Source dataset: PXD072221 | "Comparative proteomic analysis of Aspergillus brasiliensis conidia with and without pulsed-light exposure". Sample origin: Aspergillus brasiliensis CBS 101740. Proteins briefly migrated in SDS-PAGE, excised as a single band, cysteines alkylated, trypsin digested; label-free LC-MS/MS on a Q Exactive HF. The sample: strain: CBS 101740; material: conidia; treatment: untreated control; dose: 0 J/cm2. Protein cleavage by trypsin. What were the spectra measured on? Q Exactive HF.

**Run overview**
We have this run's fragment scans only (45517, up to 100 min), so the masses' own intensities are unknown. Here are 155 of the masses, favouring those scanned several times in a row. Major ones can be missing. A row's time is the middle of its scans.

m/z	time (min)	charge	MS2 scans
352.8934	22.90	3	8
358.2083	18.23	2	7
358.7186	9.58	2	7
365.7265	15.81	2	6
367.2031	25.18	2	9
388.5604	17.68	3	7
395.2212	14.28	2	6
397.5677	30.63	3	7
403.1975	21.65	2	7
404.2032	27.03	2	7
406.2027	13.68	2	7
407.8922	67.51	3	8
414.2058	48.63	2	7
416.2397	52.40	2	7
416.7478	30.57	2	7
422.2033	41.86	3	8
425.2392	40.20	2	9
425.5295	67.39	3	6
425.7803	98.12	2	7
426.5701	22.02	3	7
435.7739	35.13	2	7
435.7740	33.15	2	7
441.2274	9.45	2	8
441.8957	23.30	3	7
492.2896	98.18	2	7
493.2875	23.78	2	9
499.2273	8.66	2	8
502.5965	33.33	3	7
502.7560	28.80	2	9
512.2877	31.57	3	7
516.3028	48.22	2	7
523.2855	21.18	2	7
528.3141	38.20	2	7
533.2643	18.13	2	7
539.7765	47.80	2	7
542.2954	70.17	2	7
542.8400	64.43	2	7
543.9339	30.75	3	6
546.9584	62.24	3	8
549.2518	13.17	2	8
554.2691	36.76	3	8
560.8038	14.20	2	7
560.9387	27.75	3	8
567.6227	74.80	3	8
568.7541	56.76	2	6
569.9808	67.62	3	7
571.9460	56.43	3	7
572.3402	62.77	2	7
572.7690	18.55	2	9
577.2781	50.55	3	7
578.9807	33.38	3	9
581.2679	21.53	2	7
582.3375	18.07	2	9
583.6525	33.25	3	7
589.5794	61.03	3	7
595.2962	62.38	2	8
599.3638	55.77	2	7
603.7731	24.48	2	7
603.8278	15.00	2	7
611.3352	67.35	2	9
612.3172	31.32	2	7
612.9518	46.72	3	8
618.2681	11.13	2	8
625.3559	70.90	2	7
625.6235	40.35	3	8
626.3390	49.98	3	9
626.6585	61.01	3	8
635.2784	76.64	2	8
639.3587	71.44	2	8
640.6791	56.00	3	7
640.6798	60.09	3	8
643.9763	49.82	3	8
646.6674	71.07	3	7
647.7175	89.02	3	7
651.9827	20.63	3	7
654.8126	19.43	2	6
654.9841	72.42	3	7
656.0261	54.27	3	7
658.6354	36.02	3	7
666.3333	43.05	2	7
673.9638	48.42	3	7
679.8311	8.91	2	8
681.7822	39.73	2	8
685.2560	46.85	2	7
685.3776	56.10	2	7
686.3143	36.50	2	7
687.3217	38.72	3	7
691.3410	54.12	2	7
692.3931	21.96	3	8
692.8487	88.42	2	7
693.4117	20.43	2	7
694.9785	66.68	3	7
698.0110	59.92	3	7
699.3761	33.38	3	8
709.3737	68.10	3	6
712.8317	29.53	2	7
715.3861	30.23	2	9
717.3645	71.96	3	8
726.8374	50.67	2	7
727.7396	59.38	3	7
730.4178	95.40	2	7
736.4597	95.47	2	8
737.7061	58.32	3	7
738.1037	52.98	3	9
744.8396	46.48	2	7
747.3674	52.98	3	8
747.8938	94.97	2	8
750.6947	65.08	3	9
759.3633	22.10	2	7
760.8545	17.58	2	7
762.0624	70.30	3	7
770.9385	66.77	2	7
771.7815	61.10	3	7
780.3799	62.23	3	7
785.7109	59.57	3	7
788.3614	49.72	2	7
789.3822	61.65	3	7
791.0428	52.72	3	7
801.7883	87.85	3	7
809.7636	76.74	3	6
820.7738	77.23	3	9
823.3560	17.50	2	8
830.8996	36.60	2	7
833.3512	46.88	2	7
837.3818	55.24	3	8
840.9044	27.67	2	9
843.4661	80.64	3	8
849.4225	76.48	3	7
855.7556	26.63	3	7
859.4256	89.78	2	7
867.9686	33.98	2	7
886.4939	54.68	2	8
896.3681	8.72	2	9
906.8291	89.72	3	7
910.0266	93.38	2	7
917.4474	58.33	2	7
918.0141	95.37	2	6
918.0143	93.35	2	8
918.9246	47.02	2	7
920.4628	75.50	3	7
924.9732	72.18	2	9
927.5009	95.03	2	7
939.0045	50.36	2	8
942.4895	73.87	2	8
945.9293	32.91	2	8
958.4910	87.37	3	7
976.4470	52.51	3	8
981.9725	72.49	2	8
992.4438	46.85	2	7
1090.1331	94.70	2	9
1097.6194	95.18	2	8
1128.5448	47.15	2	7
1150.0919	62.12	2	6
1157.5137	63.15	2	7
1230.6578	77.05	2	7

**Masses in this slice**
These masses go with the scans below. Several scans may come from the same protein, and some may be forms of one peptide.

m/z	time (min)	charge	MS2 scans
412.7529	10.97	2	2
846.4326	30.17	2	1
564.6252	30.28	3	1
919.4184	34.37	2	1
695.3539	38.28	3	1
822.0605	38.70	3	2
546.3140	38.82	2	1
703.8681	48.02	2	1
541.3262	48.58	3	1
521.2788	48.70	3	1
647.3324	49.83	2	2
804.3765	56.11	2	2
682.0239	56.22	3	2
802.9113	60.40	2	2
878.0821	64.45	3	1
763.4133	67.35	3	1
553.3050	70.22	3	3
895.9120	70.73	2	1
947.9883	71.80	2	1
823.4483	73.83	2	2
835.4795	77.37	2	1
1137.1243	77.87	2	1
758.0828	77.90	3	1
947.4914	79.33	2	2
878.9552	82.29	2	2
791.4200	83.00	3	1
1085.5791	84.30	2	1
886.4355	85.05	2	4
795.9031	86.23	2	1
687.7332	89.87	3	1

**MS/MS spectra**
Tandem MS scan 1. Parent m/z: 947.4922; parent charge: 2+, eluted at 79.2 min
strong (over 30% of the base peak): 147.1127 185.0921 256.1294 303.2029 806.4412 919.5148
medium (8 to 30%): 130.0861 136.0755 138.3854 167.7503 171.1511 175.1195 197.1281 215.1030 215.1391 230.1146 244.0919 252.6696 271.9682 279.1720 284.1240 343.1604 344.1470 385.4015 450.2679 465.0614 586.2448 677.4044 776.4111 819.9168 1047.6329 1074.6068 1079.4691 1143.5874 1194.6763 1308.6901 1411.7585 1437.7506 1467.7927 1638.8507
Call: (ac)-AAASNENFKLENLFGVK (99%)
Protein: Uncharacterized protein (ASPBRDRAFT_137436, A0A1L9U4Y3)
Peaks accounted for: y1-NH3 130.09, y1 147.11, b2 185.09, internal AAS 230.11, internal NE 244.09, b3 256.13, y3 303.20, b4 343.16, y4 450.27, b6 586.24, y6 677.40, y13^2 776.41, y7 806.44, y14^2 819.92, y8 919.51, y9 1047.63, y10 1194.68, y14 1638.85

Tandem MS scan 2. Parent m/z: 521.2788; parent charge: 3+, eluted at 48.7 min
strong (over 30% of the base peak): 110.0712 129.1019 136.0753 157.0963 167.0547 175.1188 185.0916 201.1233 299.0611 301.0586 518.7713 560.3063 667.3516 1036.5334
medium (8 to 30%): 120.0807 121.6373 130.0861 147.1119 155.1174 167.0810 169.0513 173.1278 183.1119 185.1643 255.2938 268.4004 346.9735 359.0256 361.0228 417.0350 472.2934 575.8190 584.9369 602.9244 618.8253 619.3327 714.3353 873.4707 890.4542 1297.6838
Call: LDPSIYEAIQKER (99%)
Protein: RuvB-like helicase (ASPBRDRAFT_30720, A0A1L9UH03)
Peaks accounted for: imm Y 136.08, y1 175.12, a2 201.12, y8^2 518.77, y4 560.31, y10^2 618.83, y10^2+i 619.33, y11^2 667.35, y7 873.47, y8 1036.53

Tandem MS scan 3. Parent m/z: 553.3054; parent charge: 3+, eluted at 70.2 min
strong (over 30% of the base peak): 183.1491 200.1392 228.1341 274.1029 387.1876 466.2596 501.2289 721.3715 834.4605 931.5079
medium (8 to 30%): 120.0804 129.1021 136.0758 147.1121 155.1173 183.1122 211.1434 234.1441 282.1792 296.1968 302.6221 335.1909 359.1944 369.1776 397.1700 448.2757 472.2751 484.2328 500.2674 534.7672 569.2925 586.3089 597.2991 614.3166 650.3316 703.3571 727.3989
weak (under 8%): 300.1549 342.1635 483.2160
Call: NISGEIIPIASDITSK (99%)
Protein: Uncharacterized protein (ASPBRDRAFT_137436, A0A1L9U4Y3)
Peaks accounted for: y1-H2O 129.10, y1 147.11, internal IP-CO 183.15, a2 200.14, internal IP 211.14, b2 228.13, y2 234.14, internal SGE 274.10, internal PIA 282.18, internal GEI 300.15, y3 335.19, internal ISGE 387.19, y4 448.28, y9^2 466.26, b5-H2O 483.22, b5 501.23, b6 614.32, y6 650.33, y7-H2O 703.36, y7 721.37, b7 727.40, y8 834.46, y9 931.51

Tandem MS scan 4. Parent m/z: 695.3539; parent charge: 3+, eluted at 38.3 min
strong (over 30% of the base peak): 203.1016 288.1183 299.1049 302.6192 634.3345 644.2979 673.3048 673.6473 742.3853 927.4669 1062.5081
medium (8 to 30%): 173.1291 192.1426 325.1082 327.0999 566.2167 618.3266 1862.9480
Call: TEGLSITDPALDKVSEHGSK (90%)
Protein: RuvB-like helicase (ASPBRDRAFT_30720, A0A1L9UH03)
Peaks accounted for: a2 203.10, b3 288.12, y12^2 634.33, y6 644.30

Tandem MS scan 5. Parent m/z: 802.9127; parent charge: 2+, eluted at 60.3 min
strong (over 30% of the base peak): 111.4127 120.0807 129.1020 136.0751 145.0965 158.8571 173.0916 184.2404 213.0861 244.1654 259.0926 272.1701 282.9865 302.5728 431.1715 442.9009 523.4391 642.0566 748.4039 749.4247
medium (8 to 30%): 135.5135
Call: TAEEIANQYDLLPK (60%)
Protein: Eukaryotic translation initiation factor 3 subunit E (INT6, A0A1L9UX28), if the peptide is right
Peaks accounted for: y1-H2O 129.10, imm Y 136.08, a2 145.10, b2 173.09, y2 244.17, b4 431.17

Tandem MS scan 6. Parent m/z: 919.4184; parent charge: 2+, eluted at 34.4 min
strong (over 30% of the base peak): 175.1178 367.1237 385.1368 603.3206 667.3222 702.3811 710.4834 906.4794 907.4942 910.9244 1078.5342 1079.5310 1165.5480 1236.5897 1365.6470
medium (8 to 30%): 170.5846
Call: QDGTAEASGDGFVGQATAR (90%)
Protein: RuvB-like helicase (ASPBRDRAFT_30720, A0A1L9UH03)
Peaks accounted for: y1 175.12, b4-NH3 385.14, y6 603.32, y7 702.38, y9 906.48, y11 1078.53, y11+i 1079.53, y12 1165.55, y13 1236.59, y14 1365.65

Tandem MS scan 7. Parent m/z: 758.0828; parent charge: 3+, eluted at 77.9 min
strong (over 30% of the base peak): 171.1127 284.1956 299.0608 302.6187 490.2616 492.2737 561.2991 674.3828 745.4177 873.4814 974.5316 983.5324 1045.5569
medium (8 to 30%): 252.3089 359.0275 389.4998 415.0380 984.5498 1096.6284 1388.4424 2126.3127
Call: VALITGGGSGIGLMATQALATNGAK (90%)
Protein: Uncharacterized protein (ASPBRDRAFT_137436, A0A1L9U4Y3)
Peaks accounted for: b2 171.11, b3 284.20, y5 490.26, y6 561.30, y7 674.38, y8 745.42, y9 873.48, y10 974.53, b12 983.53, y11 1045.56, b13 1096.63

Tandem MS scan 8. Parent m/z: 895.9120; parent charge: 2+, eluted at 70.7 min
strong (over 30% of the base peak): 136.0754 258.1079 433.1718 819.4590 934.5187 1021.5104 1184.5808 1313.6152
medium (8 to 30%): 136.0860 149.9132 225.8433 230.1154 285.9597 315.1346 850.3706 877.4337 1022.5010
Call: QEGYEYSDPITDFVK (90%)
Protein: Eukaryotic translation initiation factor 3 subunit E (INT6, A0A1L9UX28)
Peaks accounted for: imm Y 136.08, a2 230.12, b2 258.11, b3 315.13, y7 819.46, y9 1021.51, y10 1184.58, y11 1313.62

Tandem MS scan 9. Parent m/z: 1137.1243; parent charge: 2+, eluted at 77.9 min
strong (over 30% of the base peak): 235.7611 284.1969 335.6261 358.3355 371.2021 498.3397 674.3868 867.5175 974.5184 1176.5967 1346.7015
Call: VALITGGGSGIGLMATQALATNGAK with an M+1 precursor (60%)
Protein: Uncharacterized protein (ASPBRDRAFT_137436, A0A1L9U4Y3), if the peptide is right
Peaks accounted for: b3 284.20, y4-H2O 371.20, y7 674.39, y10 974.52, y12 1176.60, y14 1346.70

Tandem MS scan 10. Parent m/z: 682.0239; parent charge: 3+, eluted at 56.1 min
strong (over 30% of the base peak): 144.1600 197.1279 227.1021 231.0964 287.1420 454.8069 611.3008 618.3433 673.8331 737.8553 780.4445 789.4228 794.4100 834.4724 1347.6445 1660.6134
Call: ITELLQDEDVVGNLRSDK (60%)
Protein: Eukaryotic translation initiation factor 3 subunit E (INT6, A0A1L9UX28), if the peptide is right
Peaks accounted for: b2-H2O 197.13, y12^2 673.83, y13^2 737.86, y7 789.42, y14^2 794.41

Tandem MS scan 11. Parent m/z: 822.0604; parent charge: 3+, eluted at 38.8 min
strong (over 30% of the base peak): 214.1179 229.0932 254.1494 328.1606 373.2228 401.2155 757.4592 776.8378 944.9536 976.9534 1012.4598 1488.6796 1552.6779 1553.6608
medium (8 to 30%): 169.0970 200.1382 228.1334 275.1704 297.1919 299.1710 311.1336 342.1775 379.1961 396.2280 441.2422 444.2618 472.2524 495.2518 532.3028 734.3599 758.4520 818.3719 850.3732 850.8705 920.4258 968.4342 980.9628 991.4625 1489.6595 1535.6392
Call: VNNIAPGVFPSEM(ox)TAGESDEKQK (99%)
Protein: Uncharacterized protein (ASPBRDRAFT_137436, A0A1L9U4Y3)
Peaks accounted for: internal AP 169.10, internal NI-CO 200.14, b2 214.12, internal NI 228.13, internal NN 229.09, internal PGV 254.15, y2 275.17, internal NIA 299.17, b3-NH3 311.13, b3 328.16, internal NNI 342.18, internal PGVF 401.22, b4 441.24, b5-NH3 495.25, y4 532.30, y6 734.36, y14^2 776.84, y15-CH4SO^2 818.37, y15^2 850.37, y15^2+i 850.87, y8 920.43, y18-NH3^2 968.43, y18^2 976.95, y9 991.46, y19^2 1012.46, y14-CH4SO 1488.68, y14-NH3 1535.64, y14 1552.68

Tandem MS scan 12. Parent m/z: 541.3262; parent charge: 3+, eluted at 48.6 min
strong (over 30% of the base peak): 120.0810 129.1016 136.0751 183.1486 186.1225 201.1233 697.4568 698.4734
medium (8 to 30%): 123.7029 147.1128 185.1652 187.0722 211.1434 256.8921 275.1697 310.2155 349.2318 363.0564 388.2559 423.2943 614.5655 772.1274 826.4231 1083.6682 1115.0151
Call: TKQSGPLNVPLVIAGK (90%)
Protein: Multifunctional fusion protein (ASPBRDRAFT_191233, A0A1L9V2C9)
Peaks accounted for: y1-H2O 129.10, y1 147.11, y2-H2O 186.12, y3 275.17, y7^2 349.23, y4 388.26, internal PLVI 423.29, y7 697.46

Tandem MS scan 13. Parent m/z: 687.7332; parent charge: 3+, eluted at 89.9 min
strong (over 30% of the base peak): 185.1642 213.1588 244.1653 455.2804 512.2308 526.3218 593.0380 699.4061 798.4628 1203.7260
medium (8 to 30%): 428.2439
Call: LVIELAPEVADLVGDLGLPK (90%)
Protein: Uncharacterized protein (ASPBRDRAFT_42357, A0A1L9UM30)
Peaks accounted for: a2 185.16, b2 213.16, y2 244.17, b4 455.28, internal PEVAD 512.23, y7 699.41, y8 798.46

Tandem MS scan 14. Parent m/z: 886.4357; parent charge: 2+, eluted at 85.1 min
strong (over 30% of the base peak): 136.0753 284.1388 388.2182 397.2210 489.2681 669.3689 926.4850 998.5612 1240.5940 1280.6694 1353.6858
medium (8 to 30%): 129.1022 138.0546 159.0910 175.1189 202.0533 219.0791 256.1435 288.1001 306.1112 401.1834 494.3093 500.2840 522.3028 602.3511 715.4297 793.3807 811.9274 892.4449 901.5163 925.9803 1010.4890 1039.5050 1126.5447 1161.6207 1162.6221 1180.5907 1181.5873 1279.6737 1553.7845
Call: AM(ox)SILNSFVNDIFER (99%)
Protein: Histone H2B (ASPBRDRAFT_37648, A0A1L9V3J1)
Peaks accounted for: y1 175.12, b2 219.08, b3-H2O 288.10, b3 306.11, b4-H2O 401.18, y6 793.38, y7 892.44, y8 1039.51, y9 1126.54, y10 1240.59, y11 1353.69, y13 1553.78

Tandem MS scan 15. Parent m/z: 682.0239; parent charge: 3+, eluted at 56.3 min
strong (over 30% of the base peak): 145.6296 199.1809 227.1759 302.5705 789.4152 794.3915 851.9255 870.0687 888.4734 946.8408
Call: ITELLQDEDVVGNLRSDK (60%)
Protein: Eukaryotic translation initiation factor 3 subunit E (INT6, A0A1L9UX28), if the peptide is right
Peaks accounted for: y7 789.42, y14^2 794.39, y8 888.47

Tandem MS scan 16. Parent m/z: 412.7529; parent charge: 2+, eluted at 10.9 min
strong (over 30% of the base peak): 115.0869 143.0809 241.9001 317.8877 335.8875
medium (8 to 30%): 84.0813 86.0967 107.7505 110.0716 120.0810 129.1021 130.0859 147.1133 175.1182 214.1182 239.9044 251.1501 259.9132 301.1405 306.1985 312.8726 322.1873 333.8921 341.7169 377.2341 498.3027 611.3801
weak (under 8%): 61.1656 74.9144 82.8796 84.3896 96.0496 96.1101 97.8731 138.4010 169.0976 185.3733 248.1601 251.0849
Call: AAAIHLTK (99%)
Protein: Uncharacterized protein (ASPBRDRAFT_137436, A0A1L9U4Y3)
Peaks accounted for: imm K-NH3 84.08, imm L/I 86.10, imm H 110.07, a2 115.09, y1-H2O 129.10, y1-NH3 130.09, b2 143.08, y1 147.11, b3 214.12, y2 248.16, y5^2 306.20, internal AIH 322.19, y6^2 341.72, y7^2 377.23, y4 498.30, y5 611.38

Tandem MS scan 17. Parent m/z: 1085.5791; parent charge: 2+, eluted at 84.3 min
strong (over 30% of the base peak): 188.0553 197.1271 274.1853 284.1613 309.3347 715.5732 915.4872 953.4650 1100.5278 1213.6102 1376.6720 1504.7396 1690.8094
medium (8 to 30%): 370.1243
Call: LAVPVSVGAYIFNSSIYDVR (90%)
Protein: Prohibitin (ASPBRDRAFT_194502, A0A1L9UPT5)
Peaks accounted for: internal VP 197.13, y2 274.19, y8 953.47, y9 1100.53, y10 1213.61, y11 1376.67, y13 1504.74

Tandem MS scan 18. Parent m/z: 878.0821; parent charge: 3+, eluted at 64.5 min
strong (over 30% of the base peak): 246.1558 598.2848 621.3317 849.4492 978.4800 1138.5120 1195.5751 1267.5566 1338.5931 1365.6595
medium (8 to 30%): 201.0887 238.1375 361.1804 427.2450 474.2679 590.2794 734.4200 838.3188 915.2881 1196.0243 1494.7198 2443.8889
Call: VNGRPGGIEEADVAEC(cam)EDLFLDAR (99%)
Protein: RuvB-like helicase (ASPBRDRAFT_30720, A0A1L9UH03)
Peaks accounted for: y2 246.16, y3 361.18, b4 427.25, y4 474.27, b12^2 598.28, y5 621.33, y6 734.42, y7 849.45, y8 978.48, y9 1138.51, b12 1195.58, y10 1267.56, y11 1338.59, b14 1365.66, b15 1494.72

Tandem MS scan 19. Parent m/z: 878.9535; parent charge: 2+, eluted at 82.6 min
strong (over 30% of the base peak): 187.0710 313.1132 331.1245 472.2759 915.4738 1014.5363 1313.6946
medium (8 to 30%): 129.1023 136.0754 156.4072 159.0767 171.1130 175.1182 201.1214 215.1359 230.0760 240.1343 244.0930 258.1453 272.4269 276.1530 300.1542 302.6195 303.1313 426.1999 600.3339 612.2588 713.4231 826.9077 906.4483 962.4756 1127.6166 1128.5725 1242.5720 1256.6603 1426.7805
Call: DAGSIGELVSDLGAPVEK (99%)
Protein: Uncharacterized protein (ASPBRDRAFT_42357, A0A1L9UM30)
Peaks accounted for: y1-H2O 129.10, a2 159.08, internal IG 171.11, b2 187.07, internal SI 201.12, b3 244.09, y2-H2O 258.15, y2 276.15, internal IGE 300.15, a4 303.13, b4-H2O 313.11, b4 331.12, b5-H2O 426.20, y4 472.28, y6 600.33, b7-H2O 612.26, y7 713.42, y9 915.47, y10 1014.54, y11 1127.62, y12 1256.66, y13 1313.69, y14 1426.78

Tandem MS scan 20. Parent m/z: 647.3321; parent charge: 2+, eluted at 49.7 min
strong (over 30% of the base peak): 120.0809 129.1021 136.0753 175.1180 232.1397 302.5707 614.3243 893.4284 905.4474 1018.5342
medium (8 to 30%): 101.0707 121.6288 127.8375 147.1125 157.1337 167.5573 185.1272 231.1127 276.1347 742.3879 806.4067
Call: QFLYQPGLDGR (99%)
Protein: Peptidase M28 domain-containing protein (ASPBRDRAFT_44760, A0A1L9UFV9)
Peaks accounted for: a1 101.07, imm F 120.08, imm Y 136.08, y1 175.12, y2 232.14, b2 276.13, y6 614.32, y7 742.39, y8 905.45, y9 1018.53

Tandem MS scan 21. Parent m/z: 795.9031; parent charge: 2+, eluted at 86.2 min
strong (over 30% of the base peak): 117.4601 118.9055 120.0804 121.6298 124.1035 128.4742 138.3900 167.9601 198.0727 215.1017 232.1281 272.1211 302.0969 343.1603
Call: VGDAVGEVVYALGENV (60%)
Protein: Uncharacterized protein (ASPBRDRAFT_42357, A0A1L9UM30), if the peptide is right
Peaks accounted for: y2-NH3 215.10, y2 232.13, b3 272.12, b4 343.16

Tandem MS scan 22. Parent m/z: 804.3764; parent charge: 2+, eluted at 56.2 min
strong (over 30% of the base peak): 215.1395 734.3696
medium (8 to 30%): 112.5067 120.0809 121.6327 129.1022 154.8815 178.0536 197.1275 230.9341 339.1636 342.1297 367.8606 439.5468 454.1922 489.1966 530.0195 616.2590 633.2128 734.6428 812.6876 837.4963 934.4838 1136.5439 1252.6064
Call: EINDSDSIPDEFVK (60%)
Protein: Eukaryotic translation initiation factor 3 subunit E (INT6, A0A1L9UX28), if the peptide is right
Peaks accounted for: imm F 120.08, y1-H2O 129.10, a2 215.14, b3-H2O 339.16, internal PDE 342.13, b4-H2O 454.19, internal PDEF 489.20, y6 734.37, y8 934.48, y10 1136.54

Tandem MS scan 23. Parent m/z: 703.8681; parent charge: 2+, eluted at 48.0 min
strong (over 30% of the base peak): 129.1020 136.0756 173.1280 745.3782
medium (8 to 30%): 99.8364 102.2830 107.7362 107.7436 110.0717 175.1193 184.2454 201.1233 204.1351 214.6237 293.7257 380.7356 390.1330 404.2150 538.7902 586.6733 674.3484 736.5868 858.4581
Call: SLYGQIANGVAEGK (90%)
Protein: Multifunctional fusion protein (ASPBRDRAFT_191233, A0A1L9V2C9)
Peaks accounted for: y1-H2O 129.10, imm Y 136.08, a2 173.13, b2 201.12, y2 204.14, y4 404.22, y7 674.35, y8 745.38, y9 858.46

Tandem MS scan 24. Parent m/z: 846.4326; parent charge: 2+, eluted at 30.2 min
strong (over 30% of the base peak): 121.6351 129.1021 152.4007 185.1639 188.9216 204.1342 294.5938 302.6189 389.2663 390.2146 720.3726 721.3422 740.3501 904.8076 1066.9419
Call: VLSTDNDKVASATWGK (90%)
Protein: Eukaryotic translation initiation factor 3 subunit E (INT6, A0A1L9UX28)
Peaks accounted for: y1-H2O 129.10, a2 185.16, y2 204.13, y3 390.21, y7 720.37, y14^2 740.35

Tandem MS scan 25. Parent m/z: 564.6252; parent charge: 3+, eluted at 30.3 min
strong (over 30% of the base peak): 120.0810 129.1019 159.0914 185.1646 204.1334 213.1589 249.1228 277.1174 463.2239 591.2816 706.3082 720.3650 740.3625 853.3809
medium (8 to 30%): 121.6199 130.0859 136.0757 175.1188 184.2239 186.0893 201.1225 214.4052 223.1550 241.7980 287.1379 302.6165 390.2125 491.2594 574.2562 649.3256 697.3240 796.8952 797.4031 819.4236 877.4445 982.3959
The same neutral mass as scan 24, in a different charge state and at about the same time. Shared peaks include that scan's y2, y3 and y7.
Call: VLSTDNDKVASATWGK (99%)
Protein: Eukaryotic translation initiation factor 3 subunit E (INT6, A0A1L9UX28)
Peaks accounted for: y1-H2O 129.10, y1-NH3 130.09, imm W 159.09, a2 185.16, y2 204.13, b2 213.16, y3 390.21, y4 491.26, y6 649.33, y7 720.37, y15^2 796.90, y15^2+i 797.40

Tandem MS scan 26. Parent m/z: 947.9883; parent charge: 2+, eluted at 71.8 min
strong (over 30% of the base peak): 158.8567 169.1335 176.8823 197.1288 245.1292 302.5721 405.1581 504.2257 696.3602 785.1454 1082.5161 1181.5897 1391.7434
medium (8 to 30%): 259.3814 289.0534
Call: VPFC(cam)PIVGSEIYSAEVK (90%)
Protein: RuvB-like helicase (ASPBRDRAFT_30720, A0A1L9UH03)
Peaks accounted for: a2 169.13, b2 197.13, internal PF 245.13, internal PFC(cam) 405.16, b4 504.23, y6 696.36, y10 1082.52, y11 1181.59, y13 1391.74

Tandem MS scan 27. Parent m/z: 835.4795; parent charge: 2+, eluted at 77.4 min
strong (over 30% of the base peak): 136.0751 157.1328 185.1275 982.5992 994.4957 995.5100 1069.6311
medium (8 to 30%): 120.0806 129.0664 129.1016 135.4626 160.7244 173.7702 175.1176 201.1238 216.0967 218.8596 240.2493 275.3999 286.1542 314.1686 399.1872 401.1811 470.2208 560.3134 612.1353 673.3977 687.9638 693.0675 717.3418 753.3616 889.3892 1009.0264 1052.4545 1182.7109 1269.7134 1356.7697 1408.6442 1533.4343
Call: ALESSISPIVILASNR (99%)
Protein: RuvB-like helicase (ASPBRDRAFT_30720, A0A1L9UH03)
Peaks accounted for: a2 157.13, y1 175.12, b2 185.13, internal SI 201.12, b3 314.17, b5-H2O 470.22, y5 560.31, y6 673.40, y9 982.60, y10 1069.63, y11 1182.71, y13 1356.77

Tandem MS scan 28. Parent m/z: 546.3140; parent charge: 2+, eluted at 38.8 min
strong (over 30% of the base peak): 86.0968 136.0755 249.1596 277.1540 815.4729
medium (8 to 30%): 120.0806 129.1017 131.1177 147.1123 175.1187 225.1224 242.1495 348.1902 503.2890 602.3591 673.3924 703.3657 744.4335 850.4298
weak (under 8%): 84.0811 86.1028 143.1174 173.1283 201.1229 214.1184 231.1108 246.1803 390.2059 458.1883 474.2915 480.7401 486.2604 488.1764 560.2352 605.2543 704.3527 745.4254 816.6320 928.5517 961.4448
Call: YLAAAVITNR (99%)
Protein: Eukaryotic translation initiation factor 3 subunit E (INT6, A0A1L9UX28)
Peaks accounted for: imm L/I 86.10, imm Y 136.08, y1 175.12, internal AAA 214.12, internal AAV 242.15, a2 249.16, b2 277.15, b3 348.19, y3 390.21, y4-NH3 486.26, y4 503.29, y5 602.36, y6 673.39, y7 744.43, y8 815.47, y9 928.55

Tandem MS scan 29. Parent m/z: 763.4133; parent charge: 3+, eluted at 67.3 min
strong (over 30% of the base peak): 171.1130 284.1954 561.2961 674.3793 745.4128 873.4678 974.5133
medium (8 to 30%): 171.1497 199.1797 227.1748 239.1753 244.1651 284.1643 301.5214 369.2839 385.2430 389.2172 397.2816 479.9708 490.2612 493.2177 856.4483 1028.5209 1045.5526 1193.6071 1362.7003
Against scan 7, the neutral mass is about 15.99 Da heavier. The peaks in common include scan 7's b3, y5, y6, y7, y8, y9, y10 and y11.
Call: VALITGGGSGIGLM(ox)ATQALATNGAK (99%)
Protein: Uncharacterized protein (ASPBRDRAFT_137436, A0A1L9U4Y3)
Peaks accounted for: b2 171.11, internal LI-CO 199.18, internal LI 227.17, b3 284.20, a4 369.28, internal LITG 385.24, y4 389.22, b4 397.28, y5 490.26, y6 561.30, y7 674.38, y8 745.41, y9-NH3 856.45, y9 873.47, y10 974.51, y11-NH3 1028.52, y11 1045.55, y14 1362.70

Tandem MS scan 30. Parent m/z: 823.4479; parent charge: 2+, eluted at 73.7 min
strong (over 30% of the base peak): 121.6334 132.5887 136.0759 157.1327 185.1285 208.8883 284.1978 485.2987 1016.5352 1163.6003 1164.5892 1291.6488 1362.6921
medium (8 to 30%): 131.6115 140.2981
Call: AIVAQFDAAELITQR (90%)
Protein: Prohibitin (ASPBRDRAFT_194502, A0A1L9UPT5)
Peaks accounted for: a2 157.13, b2 185.13, b3 284.20, y9 1016.54, y10 1163.60, y11 1291.65, y12 1362.69

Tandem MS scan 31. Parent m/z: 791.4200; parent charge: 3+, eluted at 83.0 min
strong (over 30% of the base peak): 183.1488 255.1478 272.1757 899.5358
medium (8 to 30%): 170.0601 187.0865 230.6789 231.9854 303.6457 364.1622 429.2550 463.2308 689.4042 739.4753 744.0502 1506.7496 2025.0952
Call: WISEVLHFC(cam)Q(deam)GLPIILVGC(cam)K with an M+2 precursor (35%); else WISEVLHFC(cam)QGLPIILVGC(cam)K with an M+3 precursor (20%)
Either deamidation, or the instrument picked a heavier isotope.
Protein: GTP-binding protein rhoA (ASPBRDRAFT_44979, A0A1L9UGC6), if the peptide is right
Peaks accounted for, assuming the first: a2 272.18, y3 364.16, y4 463.23, y6 689.40, y8 899.54

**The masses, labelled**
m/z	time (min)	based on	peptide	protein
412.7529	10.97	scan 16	AAAIHLTK	Uncharacterized protein (A0A1L9U4Y3)
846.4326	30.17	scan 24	VLSTDNDKVASATWGK	INT6
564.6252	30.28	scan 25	VLSTDNDKVASATWGK	INT6
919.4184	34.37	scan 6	QDGTAEASGDGFVGQATAR	RuvB-like helicase (A0A1L9UH03)
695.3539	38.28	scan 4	TEGLSITDPALDKVSEHGSK	RuvB-like helicase (A0A1L9UH03)
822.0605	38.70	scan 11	VNNIAPGVFPSEM(ox)TAGESDEKQK	Uncharacterized protein (A0A1L9U4Y3)
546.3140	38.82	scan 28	YLAAAVITNR	INT6
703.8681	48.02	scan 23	SLYGQIANGVAEGK	Multifunctional fusion protein (A0A1L9V2C9)
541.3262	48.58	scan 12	TKQSGPLNVPLVIAGK	Multifunctional fusion protein (A0A1L9V2C9)
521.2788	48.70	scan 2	LDPSIYEAIQKER	RuvB-like helicase (A0A1L9UH03)
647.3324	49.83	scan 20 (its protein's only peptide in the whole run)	QFLYQPGLDGR	Peptidase M28 domain-containing protein (A0A1L9UFV9) (rests on one peptide)
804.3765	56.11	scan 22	EINDSDSIPDEFVK (uncertain)	INT6, if the peptide is right
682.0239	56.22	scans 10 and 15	ITELLQDEDVVGNLRSDK (uncertain)	INT6, if the peptide is right
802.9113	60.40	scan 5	TAEEIANQYDLLPK (uncertain)	INT6, if the peptide is right
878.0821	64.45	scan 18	VNGRPGGIEEADVAEC(cam)EDLFLDAR	RuvB-like helicase (A0A1L9UH03)
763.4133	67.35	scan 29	VALITGGGSGIGLM(ox)ATQALATNGAK	Uncharacterized protein (A0A1L9U4Y3)
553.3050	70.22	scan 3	NISGEIIPIASDITSK	Uncharacterized protein (A0A1L9U4Y3)
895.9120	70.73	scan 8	QEGYEYSDPITDFVK	INT6
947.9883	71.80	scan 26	VPFC(cam)PIVGSEIYSAEVK	RuvB-like helicase (A0A1L9UH03)
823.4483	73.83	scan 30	AIVAQFDAAELITQR	Prohibitin (A0A1L9UPT5)
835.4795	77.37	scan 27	ALESSISPIVILASNR	RuvB-like helicase (A0A1L9UH03)
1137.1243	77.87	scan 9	VALITGGGSGIGLMATQALATNGAK with an M+1 precursor (uncertain)	Uncharacterized protein (A0A1L9U4Y3), if the peptide is right
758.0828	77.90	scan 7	VALITGGGSGIGLMATQALATNGAK	Uncharacterized protein (A0A1L9U4Y3)
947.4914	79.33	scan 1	(ac)-AAASNENFKLENLFGVK	Uncharacterized protein (A0A1L9U4Y3)
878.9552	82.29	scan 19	DAGSIGELVSDLGAPVEK	Uncharacterized protein (A0A1L9UM30)
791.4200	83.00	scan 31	WISEVLHFC(cam)Q(deam)GLPIILVGC(cam)K with an M+2 precursor (only a guess)	GTP-binding protein rhoA (A0A1L9UGC6), if the peptide is right
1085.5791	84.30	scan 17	LAVPVSVGAYIFNSSIYDVR	Prohibitin (A0A1L9UPT5)
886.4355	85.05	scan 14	AM(ox)SILNSFVNDIFER	Histone H2B (A0A1L9V3J1)
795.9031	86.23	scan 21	VGDAVGEVVYALGENV (uncertain)	Uncharacterized protein (A0A1L9UM30), if the peptide is right
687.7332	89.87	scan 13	LVIELAPEVADLVGDLGLPK	Uncharacterized protein (A0A1L9UM30)

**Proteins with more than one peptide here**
- Scans 1, 3, 7, 11, 16 and 29: 5 peptides of Uncharacterized protein (ASPBRDRAFT_137436, A0A1L9U4Y3). These scans cover residues 2-18, 21-45, 66-81, 196-203 and 218-240 of its 294 residues. Scan 9 may belong here too.
- Scans 2, 4, 6, 18, 26 and 27: 6 peptides of RuvB-like helicase (ASPBRDRAFT_30720, A0A1L9UH03). These scans cover residues 29-47, 92-108, 173-185, 319-334, 382-401 and 420-443 of its 458 residues.
- Scans 8, 24, 25 and 28: 3 peptides of Eukaryotic translation initiation factor 3 subunit E (INT6, A0A1L9UX28). These scans cover residues 181-196, 279-288 and 311-325 of its 467 residues. Scans 5, 10, 15 and 22 may belong here too.
- Scans 12 and 23: 2 peptides of Multifunctional fusion protein (ASPBRDRAFT_191233, A0A1L9V2C9). These scans cover residues 66-81 and 303-316 of its 578 residues.
- Scans 13 and 19: 2 peptides of Uncharacterized protein (ASPBRDRAFT_42357, A0A1L9UM30). These scans cover residues 404-421 and 568-587 of its 603 residues. Scan 21 may belong here too.
- Scans 17 and 30: 2 peptides of Prohibitin (ASPBRDRAFT_194502, A0A1L9UPT5). These scans cover residues 11-30 and 128-142 of its 279 residues.